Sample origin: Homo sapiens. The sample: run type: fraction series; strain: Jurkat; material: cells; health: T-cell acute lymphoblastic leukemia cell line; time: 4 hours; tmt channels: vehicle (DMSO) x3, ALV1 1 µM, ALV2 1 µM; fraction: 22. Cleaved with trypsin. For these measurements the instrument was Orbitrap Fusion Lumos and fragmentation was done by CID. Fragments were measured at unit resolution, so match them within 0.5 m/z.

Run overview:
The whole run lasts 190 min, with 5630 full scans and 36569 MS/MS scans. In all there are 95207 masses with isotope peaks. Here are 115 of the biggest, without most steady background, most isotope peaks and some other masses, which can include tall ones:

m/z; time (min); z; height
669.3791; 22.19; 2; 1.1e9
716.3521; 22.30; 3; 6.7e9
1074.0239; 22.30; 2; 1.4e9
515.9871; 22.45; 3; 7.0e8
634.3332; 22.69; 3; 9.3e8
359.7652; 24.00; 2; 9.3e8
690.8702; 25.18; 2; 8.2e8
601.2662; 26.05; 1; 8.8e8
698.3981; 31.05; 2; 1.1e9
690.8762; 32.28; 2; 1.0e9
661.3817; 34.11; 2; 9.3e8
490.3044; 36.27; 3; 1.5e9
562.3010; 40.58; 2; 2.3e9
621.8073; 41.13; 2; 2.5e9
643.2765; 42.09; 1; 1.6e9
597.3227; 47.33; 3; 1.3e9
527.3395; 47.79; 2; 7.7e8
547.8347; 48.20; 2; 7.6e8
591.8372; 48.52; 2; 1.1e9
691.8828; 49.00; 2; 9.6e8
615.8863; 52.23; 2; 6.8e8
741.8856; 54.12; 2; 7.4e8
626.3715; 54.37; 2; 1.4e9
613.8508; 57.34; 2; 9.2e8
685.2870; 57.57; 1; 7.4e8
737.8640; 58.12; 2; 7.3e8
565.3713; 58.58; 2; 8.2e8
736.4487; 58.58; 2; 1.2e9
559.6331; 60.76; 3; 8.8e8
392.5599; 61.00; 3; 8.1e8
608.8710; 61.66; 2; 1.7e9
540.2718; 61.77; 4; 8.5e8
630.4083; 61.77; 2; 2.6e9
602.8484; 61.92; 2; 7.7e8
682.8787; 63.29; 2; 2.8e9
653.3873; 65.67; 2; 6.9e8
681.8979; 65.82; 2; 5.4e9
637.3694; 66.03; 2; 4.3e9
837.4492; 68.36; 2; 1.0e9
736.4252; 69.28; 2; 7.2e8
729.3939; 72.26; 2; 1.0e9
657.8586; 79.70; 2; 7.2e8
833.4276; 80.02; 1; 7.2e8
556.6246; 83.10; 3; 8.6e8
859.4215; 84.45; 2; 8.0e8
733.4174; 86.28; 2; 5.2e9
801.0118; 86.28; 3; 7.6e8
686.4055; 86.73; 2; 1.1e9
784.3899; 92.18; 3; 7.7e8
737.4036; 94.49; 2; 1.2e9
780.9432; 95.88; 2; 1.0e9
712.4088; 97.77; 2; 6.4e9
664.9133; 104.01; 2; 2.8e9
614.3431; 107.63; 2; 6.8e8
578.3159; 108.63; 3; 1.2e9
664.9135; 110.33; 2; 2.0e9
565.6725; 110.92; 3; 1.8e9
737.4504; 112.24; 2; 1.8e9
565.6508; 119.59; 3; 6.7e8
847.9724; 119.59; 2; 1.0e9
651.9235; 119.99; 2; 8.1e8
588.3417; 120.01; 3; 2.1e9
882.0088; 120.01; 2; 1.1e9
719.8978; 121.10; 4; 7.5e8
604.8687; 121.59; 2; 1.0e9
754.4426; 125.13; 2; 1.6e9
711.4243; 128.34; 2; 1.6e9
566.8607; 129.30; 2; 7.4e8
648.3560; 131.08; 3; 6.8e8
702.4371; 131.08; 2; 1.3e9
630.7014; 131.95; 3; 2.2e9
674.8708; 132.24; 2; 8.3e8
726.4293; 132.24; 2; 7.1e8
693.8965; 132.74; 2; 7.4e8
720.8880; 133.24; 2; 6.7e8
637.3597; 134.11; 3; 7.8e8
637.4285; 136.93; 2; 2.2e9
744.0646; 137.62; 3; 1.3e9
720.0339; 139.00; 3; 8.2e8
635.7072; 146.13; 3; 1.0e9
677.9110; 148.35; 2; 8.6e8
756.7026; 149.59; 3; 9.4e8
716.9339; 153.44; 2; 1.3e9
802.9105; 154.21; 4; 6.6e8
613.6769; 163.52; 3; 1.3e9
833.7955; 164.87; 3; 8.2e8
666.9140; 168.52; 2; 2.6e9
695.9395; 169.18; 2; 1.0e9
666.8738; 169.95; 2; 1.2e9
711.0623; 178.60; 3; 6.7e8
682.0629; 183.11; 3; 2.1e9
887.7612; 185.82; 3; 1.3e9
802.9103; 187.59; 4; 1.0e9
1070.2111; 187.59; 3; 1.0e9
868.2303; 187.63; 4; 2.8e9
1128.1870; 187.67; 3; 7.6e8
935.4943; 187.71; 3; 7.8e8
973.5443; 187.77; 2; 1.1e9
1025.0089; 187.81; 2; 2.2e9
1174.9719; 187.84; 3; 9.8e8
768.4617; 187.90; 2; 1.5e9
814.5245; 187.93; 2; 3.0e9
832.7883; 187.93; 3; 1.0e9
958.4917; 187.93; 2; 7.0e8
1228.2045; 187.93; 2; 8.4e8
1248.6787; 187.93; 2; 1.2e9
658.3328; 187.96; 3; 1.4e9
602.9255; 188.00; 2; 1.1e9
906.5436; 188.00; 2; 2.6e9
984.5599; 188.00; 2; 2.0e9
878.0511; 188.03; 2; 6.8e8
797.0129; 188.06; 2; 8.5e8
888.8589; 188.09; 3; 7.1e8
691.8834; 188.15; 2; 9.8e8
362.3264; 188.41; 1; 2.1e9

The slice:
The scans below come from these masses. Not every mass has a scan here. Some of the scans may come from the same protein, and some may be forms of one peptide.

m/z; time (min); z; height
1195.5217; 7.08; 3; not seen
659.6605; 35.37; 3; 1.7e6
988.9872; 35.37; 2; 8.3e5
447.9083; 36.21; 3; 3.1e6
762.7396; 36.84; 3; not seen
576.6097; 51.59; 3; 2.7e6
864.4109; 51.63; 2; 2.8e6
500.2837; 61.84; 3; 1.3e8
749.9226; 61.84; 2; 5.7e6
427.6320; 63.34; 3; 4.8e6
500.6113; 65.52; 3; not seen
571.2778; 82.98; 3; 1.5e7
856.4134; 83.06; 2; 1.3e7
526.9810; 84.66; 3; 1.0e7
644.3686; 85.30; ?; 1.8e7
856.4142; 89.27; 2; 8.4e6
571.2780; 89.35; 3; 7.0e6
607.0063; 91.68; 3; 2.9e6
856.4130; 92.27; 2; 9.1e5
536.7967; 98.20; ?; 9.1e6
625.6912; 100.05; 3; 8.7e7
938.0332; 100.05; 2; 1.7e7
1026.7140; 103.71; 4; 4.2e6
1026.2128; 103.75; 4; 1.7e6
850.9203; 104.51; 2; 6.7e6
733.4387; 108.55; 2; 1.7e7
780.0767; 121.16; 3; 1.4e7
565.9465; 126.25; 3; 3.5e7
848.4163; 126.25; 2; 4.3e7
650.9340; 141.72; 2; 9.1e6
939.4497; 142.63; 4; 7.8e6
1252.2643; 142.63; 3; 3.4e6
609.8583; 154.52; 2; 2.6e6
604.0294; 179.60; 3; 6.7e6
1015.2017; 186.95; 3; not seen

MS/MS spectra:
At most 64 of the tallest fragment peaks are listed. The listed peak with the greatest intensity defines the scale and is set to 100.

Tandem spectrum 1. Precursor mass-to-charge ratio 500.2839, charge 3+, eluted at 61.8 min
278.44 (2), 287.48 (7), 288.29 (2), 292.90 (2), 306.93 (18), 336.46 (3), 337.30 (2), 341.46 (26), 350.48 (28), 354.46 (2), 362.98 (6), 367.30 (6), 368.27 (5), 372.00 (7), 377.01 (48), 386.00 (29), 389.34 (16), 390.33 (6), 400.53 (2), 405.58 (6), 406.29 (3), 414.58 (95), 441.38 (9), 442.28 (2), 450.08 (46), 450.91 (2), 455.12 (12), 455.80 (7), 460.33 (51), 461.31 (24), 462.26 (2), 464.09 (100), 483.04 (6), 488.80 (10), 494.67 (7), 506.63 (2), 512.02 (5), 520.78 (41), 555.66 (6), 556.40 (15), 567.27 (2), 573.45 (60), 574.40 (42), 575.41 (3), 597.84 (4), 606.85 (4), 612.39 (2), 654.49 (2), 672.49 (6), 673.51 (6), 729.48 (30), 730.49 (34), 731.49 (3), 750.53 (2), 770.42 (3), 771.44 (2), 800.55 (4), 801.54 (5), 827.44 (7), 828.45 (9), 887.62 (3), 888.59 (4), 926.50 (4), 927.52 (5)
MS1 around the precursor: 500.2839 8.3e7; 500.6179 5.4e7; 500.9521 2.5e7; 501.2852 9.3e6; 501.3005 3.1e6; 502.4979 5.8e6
Marked peaks: 306.93: b3(2+), 350.48: b4(2+), 367.30: b1, 386.00: b5(2+), 389.34: y3, 414.58: b6(2+), 460.33: y4, 464.09: b7(2+), 520.78: b8(2+), 573.45: y5, 612.39: b3, 672.49: y6, 729.48: y7, 770.42: b5, 800.55: y8, 827.44: b6, 887.62: y9, 926.50: b7
Putative peptide: [TMT6plex]-HMNSAGVLATLR 99%
From: 3'(2'),5'-bisphosphate nucleotidase 1 (BPNT1, O95861)

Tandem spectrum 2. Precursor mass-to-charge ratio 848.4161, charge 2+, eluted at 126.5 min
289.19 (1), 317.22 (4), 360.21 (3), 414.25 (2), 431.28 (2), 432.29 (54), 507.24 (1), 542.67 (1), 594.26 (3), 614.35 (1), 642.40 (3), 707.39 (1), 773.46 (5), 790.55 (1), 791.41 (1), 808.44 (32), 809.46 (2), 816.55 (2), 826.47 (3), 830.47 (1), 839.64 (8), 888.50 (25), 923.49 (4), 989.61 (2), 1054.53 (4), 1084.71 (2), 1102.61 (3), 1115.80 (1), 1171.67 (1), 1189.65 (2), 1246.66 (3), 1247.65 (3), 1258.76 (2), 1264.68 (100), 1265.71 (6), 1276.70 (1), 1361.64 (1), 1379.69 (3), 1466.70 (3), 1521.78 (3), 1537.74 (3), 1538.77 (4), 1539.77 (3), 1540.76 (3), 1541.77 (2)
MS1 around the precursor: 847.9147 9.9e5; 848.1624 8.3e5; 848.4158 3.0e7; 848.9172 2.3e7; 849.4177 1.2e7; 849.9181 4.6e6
Marked peaks: 317.22: b1, 414.25: b2-18, 432.29: b2, 507.24: y4, 594.26: y5, 642.40: b4, 773.46: b5, 808.44: y7, 809.46: y7 13C, 839.64: prec-18(2+), 888.50: b6, 923.49: y8, 989.61: b7, 1054.53: y9, 1102.61: b8, 1171.67: b9-18, 1189.65: b9, 1246.66: y11-18, 1264.68: y11, 1265.71: y11 13C, 1276.70: b10, 1361.64: y12-18, 1521.78: b12
Putative peptide: [TMT6plex]-SDPLMDTLSSMNR 99%
From: Putative E3 ubiquitin-protein ligase UBR7 (UBR7, Q8N806)

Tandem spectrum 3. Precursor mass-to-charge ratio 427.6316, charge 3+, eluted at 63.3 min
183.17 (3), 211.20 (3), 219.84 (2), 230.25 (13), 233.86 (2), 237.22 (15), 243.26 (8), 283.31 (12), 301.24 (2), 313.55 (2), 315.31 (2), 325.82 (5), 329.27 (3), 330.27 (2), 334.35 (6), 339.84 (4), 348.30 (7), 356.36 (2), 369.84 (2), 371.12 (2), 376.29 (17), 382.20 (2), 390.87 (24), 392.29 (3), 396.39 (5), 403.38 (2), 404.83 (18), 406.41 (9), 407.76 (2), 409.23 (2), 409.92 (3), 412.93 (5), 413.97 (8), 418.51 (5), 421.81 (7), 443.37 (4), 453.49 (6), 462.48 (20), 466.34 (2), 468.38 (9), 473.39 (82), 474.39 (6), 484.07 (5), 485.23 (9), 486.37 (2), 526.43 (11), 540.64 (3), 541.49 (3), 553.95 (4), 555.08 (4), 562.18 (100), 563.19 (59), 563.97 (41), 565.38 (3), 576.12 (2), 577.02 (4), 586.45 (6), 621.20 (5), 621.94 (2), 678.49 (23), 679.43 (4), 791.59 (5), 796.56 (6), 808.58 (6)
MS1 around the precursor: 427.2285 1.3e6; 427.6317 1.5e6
Marked peaks: 237.22: y2(2+), 329.27: b1, 348.30: b4(2+), 376.29: y1, 404.83: b5(2+), 468.38: b2-17 or y6-17(2+), 473.39: y2, 474.39: y2 13C, 485.23: b2, 486.37: b2 13C, 565.38: b3-17, 586.45: y3, 678.49: b4-17, 679.43: b4-17 13C, 796.56: y5, 808.58: b5
Putative peptide: [TMT6plex]-VRPLLPK[TMT6plex] 99%
From: Protein SON (SON, P18583) (or a close relative)

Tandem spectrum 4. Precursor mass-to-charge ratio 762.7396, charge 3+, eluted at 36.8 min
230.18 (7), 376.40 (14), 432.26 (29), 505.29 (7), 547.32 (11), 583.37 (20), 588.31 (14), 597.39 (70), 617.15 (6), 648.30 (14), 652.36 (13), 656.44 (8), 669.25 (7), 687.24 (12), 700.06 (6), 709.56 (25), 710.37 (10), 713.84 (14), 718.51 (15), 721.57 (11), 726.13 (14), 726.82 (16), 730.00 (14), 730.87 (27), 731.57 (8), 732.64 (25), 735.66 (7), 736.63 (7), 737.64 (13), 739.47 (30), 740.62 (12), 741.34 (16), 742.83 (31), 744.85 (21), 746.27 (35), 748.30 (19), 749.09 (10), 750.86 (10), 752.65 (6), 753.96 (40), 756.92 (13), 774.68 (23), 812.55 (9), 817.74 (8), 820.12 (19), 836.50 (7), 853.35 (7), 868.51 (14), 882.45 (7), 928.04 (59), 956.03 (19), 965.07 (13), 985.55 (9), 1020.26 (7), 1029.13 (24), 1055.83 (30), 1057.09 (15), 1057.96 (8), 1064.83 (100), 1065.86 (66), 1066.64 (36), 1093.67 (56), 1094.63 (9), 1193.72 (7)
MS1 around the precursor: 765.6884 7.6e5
Marked peaks: 376.40: y1, 432.26: b2, 505.29: y2, 547.32: y7(2+) or y10(3+), 588.31: b7-18(2+), 597.39: b7(2+), 648.30: b4, 652.36: y3, 726.13: y8(2+), 731.57: b5-18, 739.47: y4, 740.62: y4 13C, 756.92: prec-18(3+), 774.68: b10(2+), 820.12: y10(2+), 836.50: b6, 868.51: y5, 882.45: b12-18(2+), 928.04: y12(2+), 956.03: b13(2+), 985.55: y13(2+), 1093.67: y7, 1094.63: y7 13C, 1193.72: b7
Putative peptide: [TMT6plex]-SDSETSK[TMT6plex]PQESFEK[TMT6plex] 99%
From: CASP8-associated protein 2 (CASP8AP2, Q9UKL3)

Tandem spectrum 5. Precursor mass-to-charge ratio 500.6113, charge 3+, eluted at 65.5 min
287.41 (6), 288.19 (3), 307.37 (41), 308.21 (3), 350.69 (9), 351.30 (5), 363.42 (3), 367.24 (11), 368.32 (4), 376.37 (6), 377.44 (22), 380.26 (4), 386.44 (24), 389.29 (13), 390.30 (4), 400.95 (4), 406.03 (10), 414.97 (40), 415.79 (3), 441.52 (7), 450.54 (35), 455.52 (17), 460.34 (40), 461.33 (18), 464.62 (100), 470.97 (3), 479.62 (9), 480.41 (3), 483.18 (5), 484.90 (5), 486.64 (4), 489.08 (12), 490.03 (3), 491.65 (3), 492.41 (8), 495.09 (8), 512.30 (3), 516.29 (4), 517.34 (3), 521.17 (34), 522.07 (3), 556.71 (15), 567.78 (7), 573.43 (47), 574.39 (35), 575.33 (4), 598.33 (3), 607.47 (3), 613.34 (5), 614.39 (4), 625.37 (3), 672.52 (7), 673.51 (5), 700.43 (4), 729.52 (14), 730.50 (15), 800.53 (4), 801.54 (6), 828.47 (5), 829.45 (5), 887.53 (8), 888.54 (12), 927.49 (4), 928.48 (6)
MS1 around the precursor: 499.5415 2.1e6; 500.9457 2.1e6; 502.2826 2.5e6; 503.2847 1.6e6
Compared with scan 1, this peptide measures about 0.98 Da heavier. Recurring here: scan 1's b8(2+), y3, y4, y5, y6, y7, y8 and y9.
Marked peaks: 307.37: b3(2+), 350.69: b4(2+), 367.24: b1, 386.44: b5(2+), 389.29: y3, 390.30: y3 13C, 400.95: y8(2+), 414.97: b6(2+), 455.52: b7-18(2+), 460.34: y4, 464.62: b7(2+), 521.17: b8(2+), 556.71: b9(2+), 573.43: y5, 613.34: b3, 672.52: y6, 700.43: b4, 729.52: y7, 800.53: y8, 828.47: b6, 887.53: y9, 927.49: b7
Putative peptide: [TMT6plex]-HMN[Deamidated]SAGVLATLR 95%
From: 3'(2'),5'-bisphosphate nucleotidase 1 (BPNT1, O95861)

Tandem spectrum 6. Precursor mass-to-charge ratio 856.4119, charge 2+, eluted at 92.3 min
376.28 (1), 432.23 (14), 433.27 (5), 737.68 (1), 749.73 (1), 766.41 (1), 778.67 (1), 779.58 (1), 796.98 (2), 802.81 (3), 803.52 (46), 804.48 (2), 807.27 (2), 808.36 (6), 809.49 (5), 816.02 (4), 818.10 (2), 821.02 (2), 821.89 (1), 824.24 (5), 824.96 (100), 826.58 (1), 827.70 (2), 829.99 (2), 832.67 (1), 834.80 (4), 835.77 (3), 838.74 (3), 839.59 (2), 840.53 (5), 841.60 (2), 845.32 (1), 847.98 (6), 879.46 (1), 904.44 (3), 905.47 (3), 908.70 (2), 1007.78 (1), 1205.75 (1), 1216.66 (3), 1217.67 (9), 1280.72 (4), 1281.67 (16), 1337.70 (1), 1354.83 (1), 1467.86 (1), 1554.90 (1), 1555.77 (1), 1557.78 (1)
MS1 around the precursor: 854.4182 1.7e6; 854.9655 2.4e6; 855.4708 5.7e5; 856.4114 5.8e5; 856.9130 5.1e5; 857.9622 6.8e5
Against scan 2, the neutral mass is about 15.99 Da heavier. Recurring here: scan 2's b2 and y7. Moved by the same mass: that scan's b6 to 904.44, y11 to 1280.72.
Marked peaks: 432.23: b2, 433.27: b2 13C, 808.36: y7, 904.44: b6, 905.47: y8-18, 1280.72: y11
Putative peptide: [TMT6plex]-SDPLM[Oxidation]DTLSSMNR 90%
From: Putative E3 ubiquitin-protein ligase UBR7 (UBR7, Q8N806)

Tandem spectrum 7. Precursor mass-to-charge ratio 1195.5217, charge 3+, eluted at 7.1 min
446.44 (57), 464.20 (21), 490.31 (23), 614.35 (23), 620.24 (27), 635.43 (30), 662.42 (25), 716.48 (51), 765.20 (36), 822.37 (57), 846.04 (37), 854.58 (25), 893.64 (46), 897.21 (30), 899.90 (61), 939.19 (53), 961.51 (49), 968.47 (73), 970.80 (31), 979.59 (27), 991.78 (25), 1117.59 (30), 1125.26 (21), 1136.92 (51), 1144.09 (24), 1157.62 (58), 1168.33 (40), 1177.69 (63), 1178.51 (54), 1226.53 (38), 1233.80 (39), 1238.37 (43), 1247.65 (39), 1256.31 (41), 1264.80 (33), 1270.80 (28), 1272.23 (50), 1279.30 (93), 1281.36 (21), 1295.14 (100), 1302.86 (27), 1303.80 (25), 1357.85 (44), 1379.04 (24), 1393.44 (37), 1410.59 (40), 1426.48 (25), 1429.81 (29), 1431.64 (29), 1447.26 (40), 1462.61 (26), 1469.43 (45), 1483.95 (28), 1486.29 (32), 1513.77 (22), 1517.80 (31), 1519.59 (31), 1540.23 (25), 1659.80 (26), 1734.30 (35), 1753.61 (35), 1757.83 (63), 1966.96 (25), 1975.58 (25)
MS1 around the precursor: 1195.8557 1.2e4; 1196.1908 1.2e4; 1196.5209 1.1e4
Marked peaks: -
Putative peptide: unknown

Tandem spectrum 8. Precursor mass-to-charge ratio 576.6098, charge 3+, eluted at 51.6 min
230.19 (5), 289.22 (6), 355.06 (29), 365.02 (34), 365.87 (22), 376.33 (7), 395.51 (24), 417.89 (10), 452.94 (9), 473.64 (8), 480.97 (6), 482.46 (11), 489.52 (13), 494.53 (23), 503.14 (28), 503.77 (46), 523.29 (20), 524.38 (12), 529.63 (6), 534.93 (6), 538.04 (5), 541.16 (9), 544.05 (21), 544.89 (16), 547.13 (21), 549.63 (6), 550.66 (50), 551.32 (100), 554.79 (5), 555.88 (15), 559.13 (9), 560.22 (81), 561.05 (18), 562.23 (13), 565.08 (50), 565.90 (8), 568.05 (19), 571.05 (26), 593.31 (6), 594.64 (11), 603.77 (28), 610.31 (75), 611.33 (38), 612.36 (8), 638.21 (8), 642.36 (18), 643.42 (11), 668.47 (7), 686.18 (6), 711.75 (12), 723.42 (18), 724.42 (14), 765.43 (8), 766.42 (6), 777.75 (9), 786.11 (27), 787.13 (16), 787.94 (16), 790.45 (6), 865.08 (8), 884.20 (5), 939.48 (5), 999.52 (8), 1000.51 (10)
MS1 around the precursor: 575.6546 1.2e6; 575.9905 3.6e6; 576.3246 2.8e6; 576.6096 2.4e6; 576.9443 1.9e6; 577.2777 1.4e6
Marked peaks: 452.94: b6(2+), 494.53: b7-18(2+), 503.14: b7(2+), 523.29: y4, 534.93: y9-18(2+), 544.05: y9(2+), 560.22: b8(2+), 593.31: y5-17, 603.77: b9(2+), 610.31: y5, 611.33: y5 13C, 642.36: b4, 723.42: y6, 777.75: b12(2+), 939.48: y8
Putative peptide: [TMT6plex]-SDPLM[Oxidation]DTLSSM[Oxidation]NR 90%
From: Putative E3 ubiquitin-protein ligase UBR7 (UBR7, Q8N806)

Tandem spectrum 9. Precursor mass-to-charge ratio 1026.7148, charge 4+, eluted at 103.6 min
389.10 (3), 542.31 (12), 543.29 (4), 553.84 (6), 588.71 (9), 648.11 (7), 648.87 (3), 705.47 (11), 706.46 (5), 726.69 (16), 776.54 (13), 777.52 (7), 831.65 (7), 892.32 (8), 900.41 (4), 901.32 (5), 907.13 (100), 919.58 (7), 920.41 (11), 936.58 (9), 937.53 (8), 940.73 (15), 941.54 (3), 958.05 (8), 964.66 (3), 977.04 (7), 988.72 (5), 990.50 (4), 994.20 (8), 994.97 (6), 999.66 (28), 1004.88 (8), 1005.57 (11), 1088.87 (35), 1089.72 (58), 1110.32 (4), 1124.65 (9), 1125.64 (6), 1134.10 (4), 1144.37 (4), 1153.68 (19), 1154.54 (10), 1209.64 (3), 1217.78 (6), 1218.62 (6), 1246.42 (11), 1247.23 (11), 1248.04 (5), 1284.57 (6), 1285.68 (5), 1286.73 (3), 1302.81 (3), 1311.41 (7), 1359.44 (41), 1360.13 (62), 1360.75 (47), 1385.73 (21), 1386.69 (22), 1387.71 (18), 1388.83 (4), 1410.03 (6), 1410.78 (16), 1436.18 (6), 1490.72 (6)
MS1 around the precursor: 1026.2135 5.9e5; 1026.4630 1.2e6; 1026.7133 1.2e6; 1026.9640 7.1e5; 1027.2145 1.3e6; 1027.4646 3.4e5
Marked peaks: 542.31: y7(2+) or b3, 705.47: b4, 706.46: b4 13C, 776.54: b5, 936.58: b6, 1005.57: b7-18, 1088.87: y17(2+), 1124.65: b8, 1125.64: b8 13C, 1217.78: y19(2+), 1246.42: y20(2+), 1284.57: b9, 1285.68: b9 13C, 1359.44: y22(2+), 1385.73: b10, 1386.69: b10 13C
Putative peptide: [TMT6plex]-QALYAC[Carbamidomethyl]STC[Carbamidomethyl]TPEGEEPAGIC[Carbamidomethyl]LAC[Carbamidomethyl]SYEC[Carbamidomethyl]HGSHK[TMT6plex] as its M+2 isotope 90%
From: Putative E3 ubiquitin-protein ligase UBR7 (UBR7, Q8N806)

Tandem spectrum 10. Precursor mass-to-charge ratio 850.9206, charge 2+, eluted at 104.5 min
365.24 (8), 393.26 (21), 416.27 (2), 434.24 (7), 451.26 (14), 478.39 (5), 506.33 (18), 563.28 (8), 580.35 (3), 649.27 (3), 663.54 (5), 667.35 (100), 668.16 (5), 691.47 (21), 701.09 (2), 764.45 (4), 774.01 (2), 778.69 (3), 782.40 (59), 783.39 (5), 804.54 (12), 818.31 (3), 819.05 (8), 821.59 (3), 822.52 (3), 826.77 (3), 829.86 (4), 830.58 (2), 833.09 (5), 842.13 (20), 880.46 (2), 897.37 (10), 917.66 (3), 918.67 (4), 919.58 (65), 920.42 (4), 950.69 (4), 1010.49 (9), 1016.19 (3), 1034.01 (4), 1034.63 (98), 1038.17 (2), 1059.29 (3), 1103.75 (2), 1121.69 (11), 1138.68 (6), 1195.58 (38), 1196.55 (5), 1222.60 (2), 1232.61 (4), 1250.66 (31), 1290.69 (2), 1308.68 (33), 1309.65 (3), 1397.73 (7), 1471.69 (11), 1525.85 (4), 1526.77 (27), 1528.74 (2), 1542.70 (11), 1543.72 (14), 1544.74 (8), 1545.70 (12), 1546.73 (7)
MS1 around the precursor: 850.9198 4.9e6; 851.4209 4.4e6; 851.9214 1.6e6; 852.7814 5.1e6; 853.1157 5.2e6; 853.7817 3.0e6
Marked peaks: 365.24: a1, 393.26: b1, 434.24: y3-17, 451.26: y3, 478.39: a2, 506.33: b2, 580.35: y4, 649.27: y5-18, 663.54: a4, 667.35: y5, 668.16: y5 13C, 691.47: b4, 764.45: y6-18, 782.40: y6, 783.39: y6 13C, 804.54: b5, 842.13: prec-18(2+), 880.46: y7-17, 897.37: y7, 919.58: b6, 920.42: b6 13C, 1010.49: y8, 1034.63: b7, 1103.75: b8-18, 1121.69: b8, 1138.68: y9, 1195.58: y10, 1196.55: y10 13C, 1232.61: b9-18, 1250.66: b9, 1290.69: y11-18, 1308.68: y11, 1309.65: y11 13C, 1397.73: b10, 1526.77: b11
Putative peptide: [TMT6plex]-YLGQLDDSEFER 99%
From: Protein GUCD1 (GUCD1, Q96NT3)

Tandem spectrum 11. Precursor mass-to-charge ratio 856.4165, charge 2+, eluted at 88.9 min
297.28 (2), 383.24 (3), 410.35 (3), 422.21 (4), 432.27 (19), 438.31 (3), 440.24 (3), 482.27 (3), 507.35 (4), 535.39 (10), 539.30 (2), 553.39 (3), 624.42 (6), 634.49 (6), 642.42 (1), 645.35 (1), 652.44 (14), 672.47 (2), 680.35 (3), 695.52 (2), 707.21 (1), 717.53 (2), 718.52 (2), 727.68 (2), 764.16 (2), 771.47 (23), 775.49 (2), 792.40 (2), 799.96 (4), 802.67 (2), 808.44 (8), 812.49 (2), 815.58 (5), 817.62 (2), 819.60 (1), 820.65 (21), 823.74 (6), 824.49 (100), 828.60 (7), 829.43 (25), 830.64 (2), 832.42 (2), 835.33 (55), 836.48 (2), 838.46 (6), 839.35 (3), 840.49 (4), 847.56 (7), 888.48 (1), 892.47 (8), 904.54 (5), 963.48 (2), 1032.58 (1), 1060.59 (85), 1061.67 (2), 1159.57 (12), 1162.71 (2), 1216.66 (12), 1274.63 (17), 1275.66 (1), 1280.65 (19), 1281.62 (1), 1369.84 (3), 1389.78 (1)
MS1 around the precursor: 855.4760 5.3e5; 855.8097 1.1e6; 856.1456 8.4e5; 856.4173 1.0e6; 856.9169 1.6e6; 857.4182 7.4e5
The same precursor as scan 6, but 3 min earlier. The peaks in common include scan 6's b2, b6, y7 and y11.
Marked peaks: 432.27: b2, 507.35: y4, 624.42: b4-18, 771.47: b5-18, 808.44: y7, 847.56: prec-18(2+), 904.54: b6, 1274.63: b10-18, 1275.66: b10-18 13C, 1280.65: y11, 1281.62: y11 13C
Putative peptide: [TMT6plex]-SDPLM[Oxidation]DTLSSMNR 90%
From: Putative E3 ubiquitin-protein ligase UBR7 (UBR7, Q8N806)

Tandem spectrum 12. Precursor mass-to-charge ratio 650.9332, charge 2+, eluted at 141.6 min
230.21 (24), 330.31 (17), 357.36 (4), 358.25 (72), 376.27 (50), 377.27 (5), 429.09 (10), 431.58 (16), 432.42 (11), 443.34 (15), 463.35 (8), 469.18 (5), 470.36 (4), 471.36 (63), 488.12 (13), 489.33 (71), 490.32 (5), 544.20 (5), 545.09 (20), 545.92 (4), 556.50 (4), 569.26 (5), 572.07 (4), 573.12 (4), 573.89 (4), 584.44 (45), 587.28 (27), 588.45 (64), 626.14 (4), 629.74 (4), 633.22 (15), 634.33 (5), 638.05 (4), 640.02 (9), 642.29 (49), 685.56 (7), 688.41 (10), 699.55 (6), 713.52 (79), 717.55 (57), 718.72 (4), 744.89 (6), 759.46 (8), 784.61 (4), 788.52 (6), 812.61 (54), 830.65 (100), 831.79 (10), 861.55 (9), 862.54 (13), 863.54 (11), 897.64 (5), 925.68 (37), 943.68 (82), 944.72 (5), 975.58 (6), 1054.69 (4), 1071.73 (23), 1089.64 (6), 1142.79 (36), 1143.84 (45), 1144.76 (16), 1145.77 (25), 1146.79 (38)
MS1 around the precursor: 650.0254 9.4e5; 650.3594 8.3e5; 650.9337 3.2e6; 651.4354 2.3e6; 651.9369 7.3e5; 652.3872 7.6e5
Marked peaks: 330.31: a1, 358.25: b1, 376.27: y1, 377.27: y1 13C, 443.34: a2, 471.36: b2, 489.33: y2, 490.32: y2 13C, 556.50: a3, 584.44: b3, 588.45: y3, 642.29: prec-18(2+), 685.56: a4, 699.55: y4-18, 713.52: b4, 717.55: y4, 718.72: y4 13C, 784.61: a5, 812.61: b5, 830.65: y5, 831.79: y5 13C, 897.64: a6, 925.68: b6, 943.68: y6, 944.72: y6 13C
Putative peptide: [TMT6plex]-QILEVLK[TMT6plex] 50%; [TMT6plex]-QLIEVLK[TMT6plex] 50%
The sequence fits with Ile and with Leu.
From: PX domain-containing protein kinase-like protein (PXK, Q7Z7A4) (or a close relative)

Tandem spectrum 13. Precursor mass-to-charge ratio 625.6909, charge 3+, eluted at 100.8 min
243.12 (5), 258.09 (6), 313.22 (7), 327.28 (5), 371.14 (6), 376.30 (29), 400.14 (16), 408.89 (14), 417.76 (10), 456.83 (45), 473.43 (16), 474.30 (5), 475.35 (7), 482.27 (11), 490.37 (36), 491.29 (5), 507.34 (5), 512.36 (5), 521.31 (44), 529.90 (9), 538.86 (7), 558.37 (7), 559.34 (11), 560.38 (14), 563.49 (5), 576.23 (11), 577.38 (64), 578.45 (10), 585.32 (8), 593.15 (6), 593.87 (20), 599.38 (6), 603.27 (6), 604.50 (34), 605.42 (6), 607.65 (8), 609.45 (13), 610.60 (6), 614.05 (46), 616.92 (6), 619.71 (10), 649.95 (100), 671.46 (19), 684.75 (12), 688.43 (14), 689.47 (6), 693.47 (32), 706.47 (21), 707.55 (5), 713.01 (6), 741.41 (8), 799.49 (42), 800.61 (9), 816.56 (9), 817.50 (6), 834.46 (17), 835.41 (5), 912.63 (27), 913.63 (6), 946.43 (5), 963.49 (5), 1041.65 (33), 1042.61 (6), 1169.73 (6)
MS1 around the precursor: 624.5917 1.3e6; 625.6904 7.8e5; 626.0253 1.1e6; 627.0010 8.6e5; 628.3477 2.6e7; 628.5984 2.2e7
Marked peaks: 376.30: y1, 417.76: y5(2+), 456.83: b6(2+), 482.27: y6(2+), 490.37: y2, 491.29: y2 13C, 512.36: b7-18(2+), 521.31: b7(2+), 529.90: y7-18(2+), 538.86: y7(2+), 558.37: b3, 559.34: y3-18, 560.38: y3-17, 577.38: y3, 578.45: y3 13C, 585.32: b8(2+), 593.87: y8-18(2+), 619.71: prec-18(3+), 649.95: b9(2+), 671.46: b4, 688.43: y4-18, 693.47: b10(2+), 706.47: y4, 707.55: y4 13C, 741.41: b11-18(2+), 799.49: b5, 800.61: b5 13C, 816.56: y5-18, 834.46: y5, 835.41: y5 13C, 912.63: b6, 913.63: b6 13C, 963.49: y6, 1041.65: b7, 1042.61: b7 13C, 1169.73: b8
Putative peptide: [TMT6plex]-NLTLQLEQESNK[TMT6plex] 99%
From: Rho-associated protein kinase 1 (ROCK1, Q13464)

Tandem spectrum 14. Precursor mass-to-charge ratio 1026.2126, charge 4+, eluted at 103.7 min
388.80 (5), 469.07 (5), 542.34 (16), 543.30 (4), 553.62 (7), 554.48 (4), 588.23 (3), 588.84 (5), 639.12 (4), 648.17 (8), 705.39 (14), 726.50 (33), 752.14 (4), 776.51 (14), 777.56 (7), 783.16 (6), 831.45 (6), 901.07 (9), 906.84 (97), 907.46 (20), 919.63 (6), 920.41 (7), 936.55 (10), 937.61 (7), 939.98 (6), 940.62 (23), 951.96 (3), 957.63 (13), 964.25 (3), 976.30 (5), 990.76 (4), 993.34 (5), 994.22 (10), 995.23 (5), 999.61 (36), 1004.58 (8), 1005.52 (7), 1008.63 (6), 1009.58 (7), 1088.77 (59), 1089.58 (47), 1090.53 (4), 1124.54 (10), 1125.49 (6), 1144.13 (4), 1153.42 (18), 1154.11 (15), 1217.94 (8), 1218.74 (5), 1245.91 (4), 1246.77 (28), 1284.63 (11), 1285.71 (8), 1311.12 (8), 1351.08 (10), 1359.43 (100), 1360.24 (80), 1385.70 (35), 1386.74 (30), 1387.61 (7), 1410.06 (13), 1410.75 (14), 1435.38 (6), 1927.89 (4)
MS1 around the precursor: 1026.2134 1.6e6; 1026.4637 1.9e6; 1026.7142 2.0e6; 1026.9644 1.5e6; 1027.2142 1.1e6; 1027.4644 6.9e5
Marked peaks: 542.34: b3 or y7(2+), 705.39: b4, 726.50: y17(3+), 776.51: b5, 906.84: y22(3+), 936.55: b6, 937.61: b6 13C, 1004.58: y15(2+), 1088.77: y17(2+), 1124.54: b8, 1125.49: b8 13C, 1144.13: y18-18(2+), 1153.42: y18(2+), 1217.94: y19(2+), 1284.63: b9, 1285.71: b9 13C, 1359.43: y22(2+), 1385.70: b10, 1386.74: b10 13C, 1410.06: y23(2+)
Putative peptide: [TMT6plex]-QALYAC[Carbamidomethyl]STC[Carbamidomethyl]TPEGEEPAGIC[Carbamidomethyl]LAC[Carbamidomethyl]SYEC[Carbamidomethyl]HGSHK[TMT6plex] 99%
From: Putative E3 ubiquitin-protein ligase UBR7 (UBR7, Q8N806)

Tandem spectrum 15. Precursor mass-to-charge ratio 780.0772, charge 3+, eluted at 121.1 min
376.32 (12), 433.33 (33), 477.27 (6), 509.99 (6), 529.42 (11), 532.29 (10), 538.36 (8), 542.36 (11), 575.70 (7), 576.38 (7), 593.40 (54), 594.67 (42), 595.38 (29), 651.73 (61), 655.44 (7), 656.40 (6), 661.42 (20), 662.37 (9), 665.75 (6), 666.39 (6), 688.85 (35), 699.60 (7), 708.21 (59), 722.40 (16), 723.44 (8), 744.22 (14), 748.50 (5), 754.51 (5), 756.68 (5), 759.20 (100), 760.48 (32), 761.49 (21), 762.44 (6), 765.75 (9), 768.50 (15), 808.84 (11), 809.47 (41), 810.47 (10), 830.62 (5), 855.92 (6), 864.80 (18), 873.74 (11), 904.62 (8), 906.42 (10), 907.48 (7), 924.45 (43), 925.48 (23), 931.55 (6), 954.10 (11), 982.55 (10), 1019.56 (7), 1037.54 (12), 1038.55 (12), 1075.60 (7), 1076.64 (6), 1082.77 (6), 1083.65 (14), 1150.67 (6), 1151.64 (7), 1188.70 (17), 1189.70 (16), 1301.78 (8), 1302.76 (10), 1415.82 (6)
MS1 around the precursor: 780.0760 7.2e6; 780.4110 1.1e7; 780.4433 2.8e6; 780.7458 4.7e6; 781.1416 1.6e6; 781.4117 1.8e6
Marked peaks: 376.32: y1, 433.33: y2, 529.42: b9-18(2+), 538.36: b9(2+), 593.40: y3, 594.67: b10(2+), 651.73: b11(2+), 661.42: b4, 662.37: b4 13C, 708.21: b12(2+), 722.40: y4, 723.44: y4 13C, 756.68: b13-18(2+), 760.48: b5, 765.75: b13(2+), 808.84: b14(2+), 809.47: y5, 810.47: y5 13C, 830.62: y14-18(2+), 873.74: b15(2+), 906.42: y6-18, 924.45: y6, 925.48: y6 13C, 931.55: b7, 1019.56: y7-18, 1037.54: y7, 1075.60: b9, 1150.67: y8, 1188.70: b10, 1189.70: b10 13C, 1301.78: b11, 1302.76: y10-18
Putative peptide: [TMT6plex]-TC[Carbamidomethyl]AVVGNSGILLDSEC[Carbamidomethyl]GK[TMT6plex] 99%
From: CMP-N-acetylneuraminate-poly-alpha-2,8-sialyltransferase (ST8SIA4, Q92187)

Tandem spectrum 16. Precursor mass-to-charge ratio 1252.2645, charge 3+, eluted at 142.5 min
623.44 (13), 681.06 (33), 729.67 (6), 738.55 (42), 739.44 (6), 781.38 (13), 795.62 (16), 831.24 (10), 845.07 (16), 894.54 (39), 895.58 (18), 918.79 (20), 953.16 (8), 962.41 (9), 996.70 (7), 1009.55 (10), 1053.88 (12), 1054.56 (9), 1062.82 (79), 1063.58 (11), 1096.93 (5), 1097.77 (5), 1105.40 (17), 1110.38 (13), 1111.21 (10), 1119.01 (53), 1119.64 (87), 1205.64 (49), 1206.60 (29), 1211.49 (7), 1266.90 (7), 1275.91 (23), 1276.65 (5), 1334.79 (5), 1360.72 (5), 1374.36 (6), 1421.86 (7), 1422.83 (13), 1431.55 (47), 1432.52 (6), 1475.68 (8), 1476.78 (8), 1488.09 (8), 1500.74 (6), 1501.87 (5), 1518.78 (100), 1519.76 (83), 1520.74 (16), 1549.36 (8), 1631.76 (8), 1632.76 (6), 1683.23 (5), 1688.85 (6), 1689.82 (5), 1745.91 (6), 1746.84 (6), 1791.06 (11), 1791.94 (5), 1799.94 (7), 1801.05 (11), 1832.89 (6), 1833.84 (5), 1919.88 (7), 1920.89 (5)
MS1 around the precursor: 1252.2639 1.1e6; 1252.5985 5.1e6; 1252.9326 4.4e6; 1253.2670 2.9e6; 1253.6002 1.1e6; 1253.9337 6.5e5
Marked peaks: 623.44: b7(2+), 681.06: b8(2+), 738.55: b9(2+), 781.38: y7, 795.62: b10(2+), 845.07: b11(2+), 894.54: y8, 895.58: y8 13C, 918.79: b12(2+), 962.41: b13(2+), 1009.55: y9, 1062.82: b15(2+), 1110.38: b16-18(2+), 1119.01: b16(2+) or y28(3+), 1205.64: y11, 1206.60: y11 13C, 1275.91: b19(2+), 1334.79: y12, 1360.72: b8, 1421.86: y13, 1431.55: b22(2+), 1475.68: b9, 1476.78: b9 13C, 1488.09: b23(2+), 1500.74: y14-18, 1501.87: y14-18 13C, 1518.78: y14, 1519.76: y14 13C, 1631.76: y15, 1632.76: y15 13C, 1688.85: b11, 1689.82: b11 13C, 1745.91: y16, 1746.84: y16 13C, 1791.06: b29(2+), 1832.89: y17, 1833.84: y17 13C, 1919.88: y18, 1920.89: y18 13C
Putative peptide: [TMT6plex]-NGEENK[TMT6plex]DDDNVFSSNLPSEPVDISTAMSER 99%
From: Protein SON (SON, P18583)

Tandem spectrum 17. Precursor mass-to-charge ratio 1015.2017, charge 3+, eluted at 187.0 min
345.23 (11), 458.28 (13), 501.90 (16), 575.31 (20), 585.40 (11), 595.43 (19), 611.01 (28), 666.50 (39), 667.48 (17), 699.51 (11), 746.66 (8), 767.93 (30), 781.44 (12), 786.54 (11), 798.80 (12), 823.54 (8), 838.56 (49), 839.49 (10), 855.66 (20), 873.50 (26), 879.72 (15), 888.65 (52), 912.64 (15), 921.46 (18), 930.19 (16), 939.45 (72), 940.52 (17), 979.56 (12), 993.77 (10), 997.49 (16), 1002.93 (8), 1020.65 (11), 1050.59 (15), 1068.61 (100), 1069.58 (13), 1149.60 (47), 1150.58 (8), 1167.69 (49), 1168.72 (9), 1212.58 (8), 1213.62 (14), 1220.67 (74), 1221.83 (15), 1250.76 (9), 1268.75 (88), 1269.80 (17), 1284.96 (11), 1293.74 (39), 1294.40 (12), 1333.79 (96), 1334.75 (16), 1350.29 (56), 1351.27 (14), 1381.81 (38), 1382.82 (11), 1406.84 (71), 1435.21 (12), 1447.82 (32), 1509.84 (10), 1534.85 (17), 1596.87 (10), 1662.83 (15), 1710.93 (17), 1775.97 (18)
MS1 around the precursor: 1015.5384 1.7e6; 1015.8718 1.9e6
Marked peaks: 345.23: y3, 458.28: y4, 585.40: b3, 595.43: y5, 611.01: b9(2+), 666.50: y6, 667.48: y6 13C, 699.51: b4, 746.66: y14-18(2+), 767.93: b12(2+), 781.44: y7, 786.54: b5, 798.80: y15(2+), 838.56: y8, 839.49: y8 13C, 873.50: b6, 879.72: b14-18(2+), 888.65: b14(2+), 912.64: y17(2+), 921.46: y9-18, 930.19: b15-18(2+), 939.45: y9 or b15(2+), 979.56: b16-18(2+), 1020.65: b7, 1050.59: y10-18, 1068.61: y10, 1069.58: y10 13C, 1149.60: b8, 1167.69: y11, 1168.72: y11 13C, 1220.67: b9, 1221.83: b9 13C, 1250.76: y12-18, 1268.75: y12, 1269.80: y12 13C, 1293.74: b22(2+), 1333.79: b10, 1334.75: b10 13C, 1350.29: b23(2+), 1381.81: y13, 1382.82: y13 13C, 1406.84: b24(2+), 1435.21: b25(2+), 1447.82: b11, 1509.84: y14, 1534.85: b12, 1596.87: y15, 1662.83: b13, 1710.93: y16, 1775.97: b14
Putative peptide: [TMT6plex]-LLENSSFEAINSQLTVETGDAHIIGR 99%
From: Repressor of RNA polymerase III transcription MAF1 homolog (MAF1, Q9H063)

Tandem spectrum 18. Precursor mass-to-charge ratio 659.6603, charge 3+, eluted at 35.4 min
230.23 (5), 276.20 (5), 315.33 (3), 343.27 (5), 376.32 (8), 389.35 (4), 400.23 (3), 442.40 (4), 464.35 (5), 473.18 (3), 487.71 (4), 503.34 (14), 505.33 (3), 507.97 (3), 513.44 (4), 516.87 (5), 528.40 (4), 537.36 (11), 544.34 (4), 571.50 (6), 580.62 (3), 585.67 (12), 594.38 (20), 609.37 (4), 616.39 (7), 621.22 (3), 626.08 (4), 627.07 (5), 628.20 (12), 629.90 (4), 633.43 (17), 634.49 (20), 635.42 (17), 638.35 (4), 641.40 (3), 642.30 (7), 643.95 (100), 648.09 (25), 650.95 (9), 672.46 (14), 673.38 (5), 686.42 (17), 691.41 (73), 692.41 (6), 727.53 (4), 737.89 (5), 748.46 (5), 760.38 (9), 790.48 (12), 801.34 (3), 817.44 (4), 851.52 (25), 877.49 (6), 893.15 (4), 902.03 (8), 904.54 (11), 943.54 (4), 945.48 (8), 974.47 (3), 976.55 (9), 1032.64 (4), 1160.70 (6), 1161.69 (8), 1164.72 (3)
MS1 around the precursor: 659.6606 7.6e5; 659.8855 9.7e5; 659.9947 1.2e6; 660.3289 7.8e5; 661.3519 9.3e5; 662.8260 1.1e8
Marked peaks: 276.20: y2, 389.35: y3, 503.34: y4, 516.87: y9(2+), 537.36: b9(2+), 594.38: b10(2+), 609.37: y11(2+), 634.49: y5, 643.95: b11(2+), 672.46: b12(2+) or y13-18(2+), 691.41: y6, 692.41: y6 13C, 737.89: b13(2+), 760.38: b6, 790.48: y7, 817.44: b7, 851.52: b15(2+), 902.03: b16(2+), 904.54: y8, 945.48: b8, 1032.64: y9, 1160.70: y10
Putative peptide: [TMT6plex]-AEADGSGQQNVGMNLTR 99%
From: Polyhomeotic-like protein 1 (PHC1, P78364)

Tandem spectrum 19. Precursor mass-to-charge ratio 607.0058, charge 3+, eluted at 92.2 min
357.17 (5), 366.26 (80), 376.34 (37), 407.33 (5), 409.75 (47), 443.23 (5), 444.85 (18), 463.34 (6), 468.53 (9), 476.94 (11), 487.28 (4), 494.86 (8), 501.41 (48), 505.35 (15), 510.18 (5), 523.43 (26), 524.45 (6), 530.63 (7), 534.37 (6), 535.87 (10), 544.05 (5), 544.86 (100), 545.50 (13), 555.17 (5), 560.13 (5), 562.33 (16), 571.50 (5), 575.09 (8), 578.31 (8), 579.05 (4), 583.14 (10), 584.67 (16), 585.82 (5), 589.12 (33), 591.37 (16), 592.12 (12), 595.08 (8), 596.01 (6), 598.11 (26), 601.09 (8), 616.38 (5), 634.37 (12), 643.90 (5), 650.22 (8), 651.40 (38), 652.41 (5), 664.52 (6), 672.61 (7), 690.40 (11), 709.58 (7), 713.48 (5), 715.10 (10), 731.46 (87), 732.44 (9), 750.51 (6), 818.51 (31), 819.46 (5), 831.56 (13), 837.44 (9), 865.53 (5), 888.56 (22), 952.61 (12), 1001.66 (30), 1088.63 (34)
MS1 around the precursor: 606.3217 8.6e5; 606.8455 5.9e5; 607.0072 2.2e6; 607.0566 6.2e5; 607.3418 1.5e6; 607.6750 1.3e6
Marked peaks: 366.26: y4(2+), 376.34: y1, 409.75: y5(2+), 444.85: b6(2+), 487.28: y2-18, 494.86: y7(2+), 501.41: b7(2+), 505.35: y2, 535.87: b8-18(2+), 544.86: b8(2+), 616.38: y3-18, 634.37: y3, 690.40: a4, 731.46: y4, 732.44: y4 13C, 818.51: y5, 819.46: y5 13C, 831.56: b5, 888.56: b6, 1001.66: b7, 1088.63: b8
Putative peptide: [TMT6plex]-VC[Carbamidomethyl]QTLGISPEEK[TMT6plex] 99%
From: Structural maintenance of chromosomes flexible hinge domain-containing protein 1 (SMCHD1, A6NHR9)

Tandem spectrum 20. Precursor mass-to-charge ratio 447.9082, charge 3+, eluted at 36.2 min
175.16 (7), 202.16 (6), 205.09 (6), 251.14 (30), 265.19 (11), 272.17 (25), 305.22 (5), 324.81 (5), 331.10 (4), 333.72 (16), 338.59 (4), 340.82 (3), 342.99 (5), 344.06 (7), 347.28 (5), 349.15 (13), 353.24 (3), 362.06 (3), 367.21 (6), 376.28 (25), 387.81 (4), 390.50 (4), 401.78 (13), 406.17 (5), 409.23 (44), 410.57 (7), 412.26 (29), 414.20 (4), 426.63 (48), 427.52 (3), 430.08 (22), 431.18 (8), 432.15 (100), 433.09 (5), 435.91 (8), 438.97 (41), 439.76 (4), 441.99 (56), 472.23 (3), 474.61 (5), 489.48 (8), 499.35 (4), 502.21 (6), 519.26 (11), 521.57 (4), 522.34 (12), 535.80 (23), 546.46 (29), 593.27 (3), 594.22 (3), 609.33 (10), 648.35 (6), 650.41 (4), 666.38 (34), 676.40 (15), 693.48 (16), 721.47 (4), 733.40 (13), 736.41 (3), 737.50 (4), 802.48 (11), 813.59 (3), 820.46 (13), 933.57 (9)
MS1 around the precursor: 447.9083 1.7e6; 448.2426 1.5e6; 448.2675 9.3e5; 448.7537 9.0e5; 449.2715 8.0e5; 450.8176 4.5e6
Marked peaks: 175.16: y1, 205.09: y3(2+), 265.19: b3(2+), 272.17: y2, 305.22: y5(2+), 333.72: y6(2+), 367.21: b5(2+), 401.78: b6-18(2+), 409.23: y3, 414.20: b2-18, 432.15: b2, 433.09: b2 13C, 441.99: prec-18(3+), 499.35: y9(2+), 522.34: y4, 535.80: b8(2+), 609.33: y5, 666.38: y6, 676.40: b4, 733.40: b5, 813.59: y7, 820.46: b6, 933.57: b7
Putative peptide: [TMT6plex]-DSPFGSIHPR 99%
From: Sialate O-acetylesterase (SIAE, Q9HAT2)

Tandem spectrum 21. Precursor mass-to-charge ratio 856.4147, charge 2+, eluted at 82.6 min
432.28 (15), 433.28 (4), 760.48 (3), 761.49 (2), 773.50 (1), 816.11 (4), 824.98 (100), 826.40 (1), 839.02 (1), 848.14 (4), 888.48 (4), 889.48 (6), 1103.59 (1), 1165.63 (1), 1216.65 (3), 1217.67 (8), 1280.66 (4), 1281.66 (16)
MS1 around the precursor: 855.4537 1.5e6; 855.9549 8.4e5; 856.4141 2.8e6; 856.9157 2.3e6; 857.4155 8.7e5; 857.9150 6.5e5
Compared with scan 2, the neutral mass is about 16.00 Da heavier. Recurring here: scan 2's b2, b5 and b6. Moved by the same mass: scan 2's y11 to 1280.66.
Marked peaks: 432.28: b2, 433.28: b2 13C, 773.50: b5, 888.48: b6, 1165.63: y10-18, 1280.66: y11
Putative peptide: [TMT6plex]-SDPLMDTLSSM[Oxidation]NR 90%
From: Putative E3 ubiquitin-protein ligase UBR7 (UBR7, Q8N806)

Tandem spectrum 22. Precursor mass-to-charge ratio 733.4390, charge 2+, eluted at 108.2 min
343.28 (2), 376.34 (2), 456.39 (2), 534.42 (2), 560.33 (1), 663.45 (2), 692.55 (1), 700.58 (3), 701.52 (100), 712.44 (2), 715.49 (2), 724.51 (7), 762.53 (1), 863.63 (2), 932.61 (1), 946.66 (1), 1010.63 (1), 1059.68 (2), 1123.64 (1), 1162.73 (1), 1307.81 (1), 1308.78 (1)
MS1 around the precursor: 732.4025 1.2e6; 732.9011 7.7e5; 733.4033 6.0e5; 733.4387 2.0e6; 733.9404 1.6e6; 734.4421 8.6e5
Marked peaks: 343.28: b1, 376.34: y1, 456.39: b2, 534.42: y3, 663.45: y4, 724.51: prec-18(2+), 932.61: b6
Putative peptide: [TMT6plex]-LLM[Oxidation]TVESAK[TMT6plex] 90%
From: Actin-histidine N-methyltransferase (SETD3, Q86TU7)

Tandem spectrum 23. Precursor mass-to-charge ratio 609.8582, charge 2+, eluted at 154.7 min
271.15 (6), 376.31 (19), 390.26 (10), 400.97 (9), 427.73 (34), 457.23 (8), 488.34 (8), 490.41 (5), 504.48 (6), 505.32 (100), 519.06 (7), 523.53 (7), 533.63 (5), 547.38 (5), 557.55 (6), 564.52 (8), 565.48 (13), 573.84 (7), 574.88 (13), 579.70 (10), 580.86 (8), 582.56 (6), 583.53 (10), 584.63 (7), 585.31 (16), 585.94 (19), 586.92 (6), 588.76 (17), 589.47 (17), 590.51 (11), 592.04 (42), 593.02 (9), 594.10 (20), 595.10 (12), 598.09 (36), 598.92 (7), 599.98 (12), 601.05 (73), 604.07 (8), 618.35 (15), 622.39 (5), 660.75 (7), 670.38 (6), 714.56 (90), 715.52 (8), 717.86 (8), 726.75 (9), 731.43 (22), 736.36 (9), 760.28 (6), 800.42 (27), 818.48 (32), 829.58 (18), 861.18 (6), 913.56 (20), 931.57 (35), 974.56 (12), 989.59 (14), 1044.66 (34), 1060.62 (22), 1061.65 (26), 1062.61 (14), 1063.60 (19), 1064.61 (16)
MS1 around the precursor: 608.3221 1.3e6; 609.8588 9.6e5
Marked peaks: 271.15: y2-17, 390.26: b1, 488.34: y4, 505.32: b2, 601.05: prec-18(2+), 618.35: b3, 714.56: y6, 715.52: y6 13C, 731.43: b4, 800.42: b5-18, 818.48: b5, 829.58: y7, 913.56: b6-18, 931.57: b6, 1044.66: b7
Putative peptide: [TMT6plex]-C[Carbamidomethyl]DILSILR 99%
From: Ubiquitin thioesterase OTUB2 (OTUB2, Q96DC9)

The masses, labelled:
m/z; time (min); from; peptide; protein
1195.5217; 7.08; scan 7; unknown; -
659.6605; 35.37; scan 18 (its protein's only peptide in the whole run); [TMT6plex]-AEADGSGQQNVGMNLTR; PHC1 (rests on one peptide)
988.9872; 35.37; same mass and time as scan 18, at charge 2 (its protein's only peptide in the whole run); [TMT6plex]-AEADGSGQQNVGMNLTR; PHC1 (rests on one peptide)
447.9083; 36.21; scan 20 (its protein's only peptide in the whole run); [TMT6plex]-DSPFGSIHPR; SIAE (rests on one peptide)
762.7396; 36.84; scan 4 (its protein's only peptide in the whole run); [TMT6plex]-SDSETSK[TMT6plex]PQESFEK[TMT6plex]; CASP8AP2 (rests on one peptide)
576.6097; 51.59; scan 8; [TMT6plex]-SDPLM[Oxidation]DTLSSM[Oxidation]NR; UBR7
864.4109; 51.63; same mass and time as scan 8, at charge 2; [TMT6plex]-SDPLM[Oxidation]DTLSSM[Oxidation]NR; UBR7
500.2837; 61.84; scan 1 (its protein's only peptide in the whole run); [TMT6plex]-HMNSAGVLATLR; BPNT1 (rests on one peptide)
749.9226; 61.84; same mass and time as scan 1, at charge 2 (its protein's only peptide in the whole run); [TMT6plex]-HMNSAGVLATLR; BPNT1 (rests on one peptide)
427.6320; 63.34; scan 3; [TMT6plex]-VRPLLPK[TMT6plex]; SON (or a close relative)
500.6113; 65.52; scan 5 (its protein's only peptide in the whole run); [TMT6plex]-HMN[Deamidated]SAGVLATLR; BPNT1 (rests on one peptide)
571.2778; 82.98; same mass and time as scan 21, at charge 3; [TMT6plex]-SDPLMDTLSSM[Oxidation]NR; UBR7
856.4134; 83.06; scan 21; [TMT6plex]-SDPLMDTLSSM[Oxidation]NR; UBR7
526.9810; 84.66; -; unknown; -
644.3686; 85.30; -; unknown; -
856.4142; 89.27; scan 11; [TMT6plex]-SDPLM[Oxidation]DTLSSMNR; UBR7
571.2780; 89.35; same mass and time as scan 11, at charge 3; [TMT6plex]-SDPLM[Oxidation]DTLSSMNR; UBR7
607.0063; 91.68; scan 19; [TMT6plex]-VC[Carbamidomethyl]QTLGISPEEK[TMT6plex]; SMCHD1
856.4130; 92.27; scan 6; [TMT6plex]-SDPLM[Oxidation]DTLSSMNR; UBR7
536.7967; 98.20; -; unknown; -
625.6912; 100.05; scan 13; [TMT6plex]-NLTLQLEQESNK[TMT6plex]; ROCK1
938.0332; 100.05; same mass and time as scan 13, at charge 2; [TMT6plex]-NLTLQLEQESNK[TMT6plex]; ROCK1
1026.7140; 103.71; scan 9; [TMT6plex]-QALYAC[Carbamidomethyl]STC[Carbamidomethyl]TPEGEEPAGIC[Carbamidomethyl]LAC[Carbamidomethyl]SYEC[Carbamidomethyl]HGSHK[TMT6plex] as its M+2 isotope; UBR7
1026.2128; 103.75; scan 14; [TMT6plex]-QALYAC[Carbamidomethyl]STC[Carbamidomethyl]TPEGEEPAGIC[Carbamidomethyl]LAC[Carbamidomethyl]SYEC[Carbamidomethyl]HGSHK[TMT6plex]; UBR7
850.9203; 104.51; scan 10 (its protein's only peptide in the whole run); [TMT6plex]-YLGQLDDSEFER; GUCD1 (rests on one peptide)
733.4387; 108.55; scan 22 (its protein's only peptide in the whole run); [TMT6plex]-LLM[Oxidation]TVESAK[TMT6plex]; SETD3 (rests on one peptide)
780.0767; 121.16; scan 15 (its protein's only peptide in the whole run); [TMT6plex]-TC[Carbamidomethyl]AVVGNSGILLDSEC[Carbamidomethyl]GK[TMT6plex]; ST8SIA4 (rests on one peptide)
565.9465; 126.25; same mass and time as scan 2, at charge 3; [TMT6plex]-SDPLMDTLSSMNR; UBR7
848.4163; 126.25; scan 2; [TMT6plex]-SDPLMDTLSSMNR; UBR7
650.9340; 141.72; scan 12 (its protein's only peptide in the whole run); [TMT6plex]-QILEVLK[TMT6plex] (I or L uncertain); PXK (or a close relative) (rests on one peptide)
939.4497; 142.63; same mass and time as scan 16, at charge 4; [TMT6plex]-NGEENK[TMT6plex]DDDNVFSSNLPSEPVDISTAMSER; SON
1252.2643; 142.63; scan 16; [TMT6plex]-NGEENK[TMT6plex]DDDNVFSSNLPSEPVDISTAMSER; SON
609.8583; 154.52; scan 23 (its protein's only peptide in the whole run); [TMT6plex]-C[Carbamidomethyl]DILSILR; OTUB2 (rests on one peptide)
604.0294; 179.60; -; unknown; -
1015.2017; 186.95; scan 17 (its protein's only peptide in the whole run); [TMT6plex]-LLENSSFEAINSQLTVETGDAHIIGR; MAF1 (rests on one peptide)

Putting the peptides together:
- Scans 2, 6, 8, 9, 11, 14 and 21: 2 peptides of Putative E3 ubiquitin-protein ligase UBR7 (UBR7, Q8N806). These scans cover residues 56-87 and 354-366 of its 425 residues.
- Scans 3 and 16: 2 peptides of Protein SON (SON, P18583). These scans cover residues 1734-1740 and 2201-2230 of its 2426 residues. 1 of the peptides could also come from a close relative.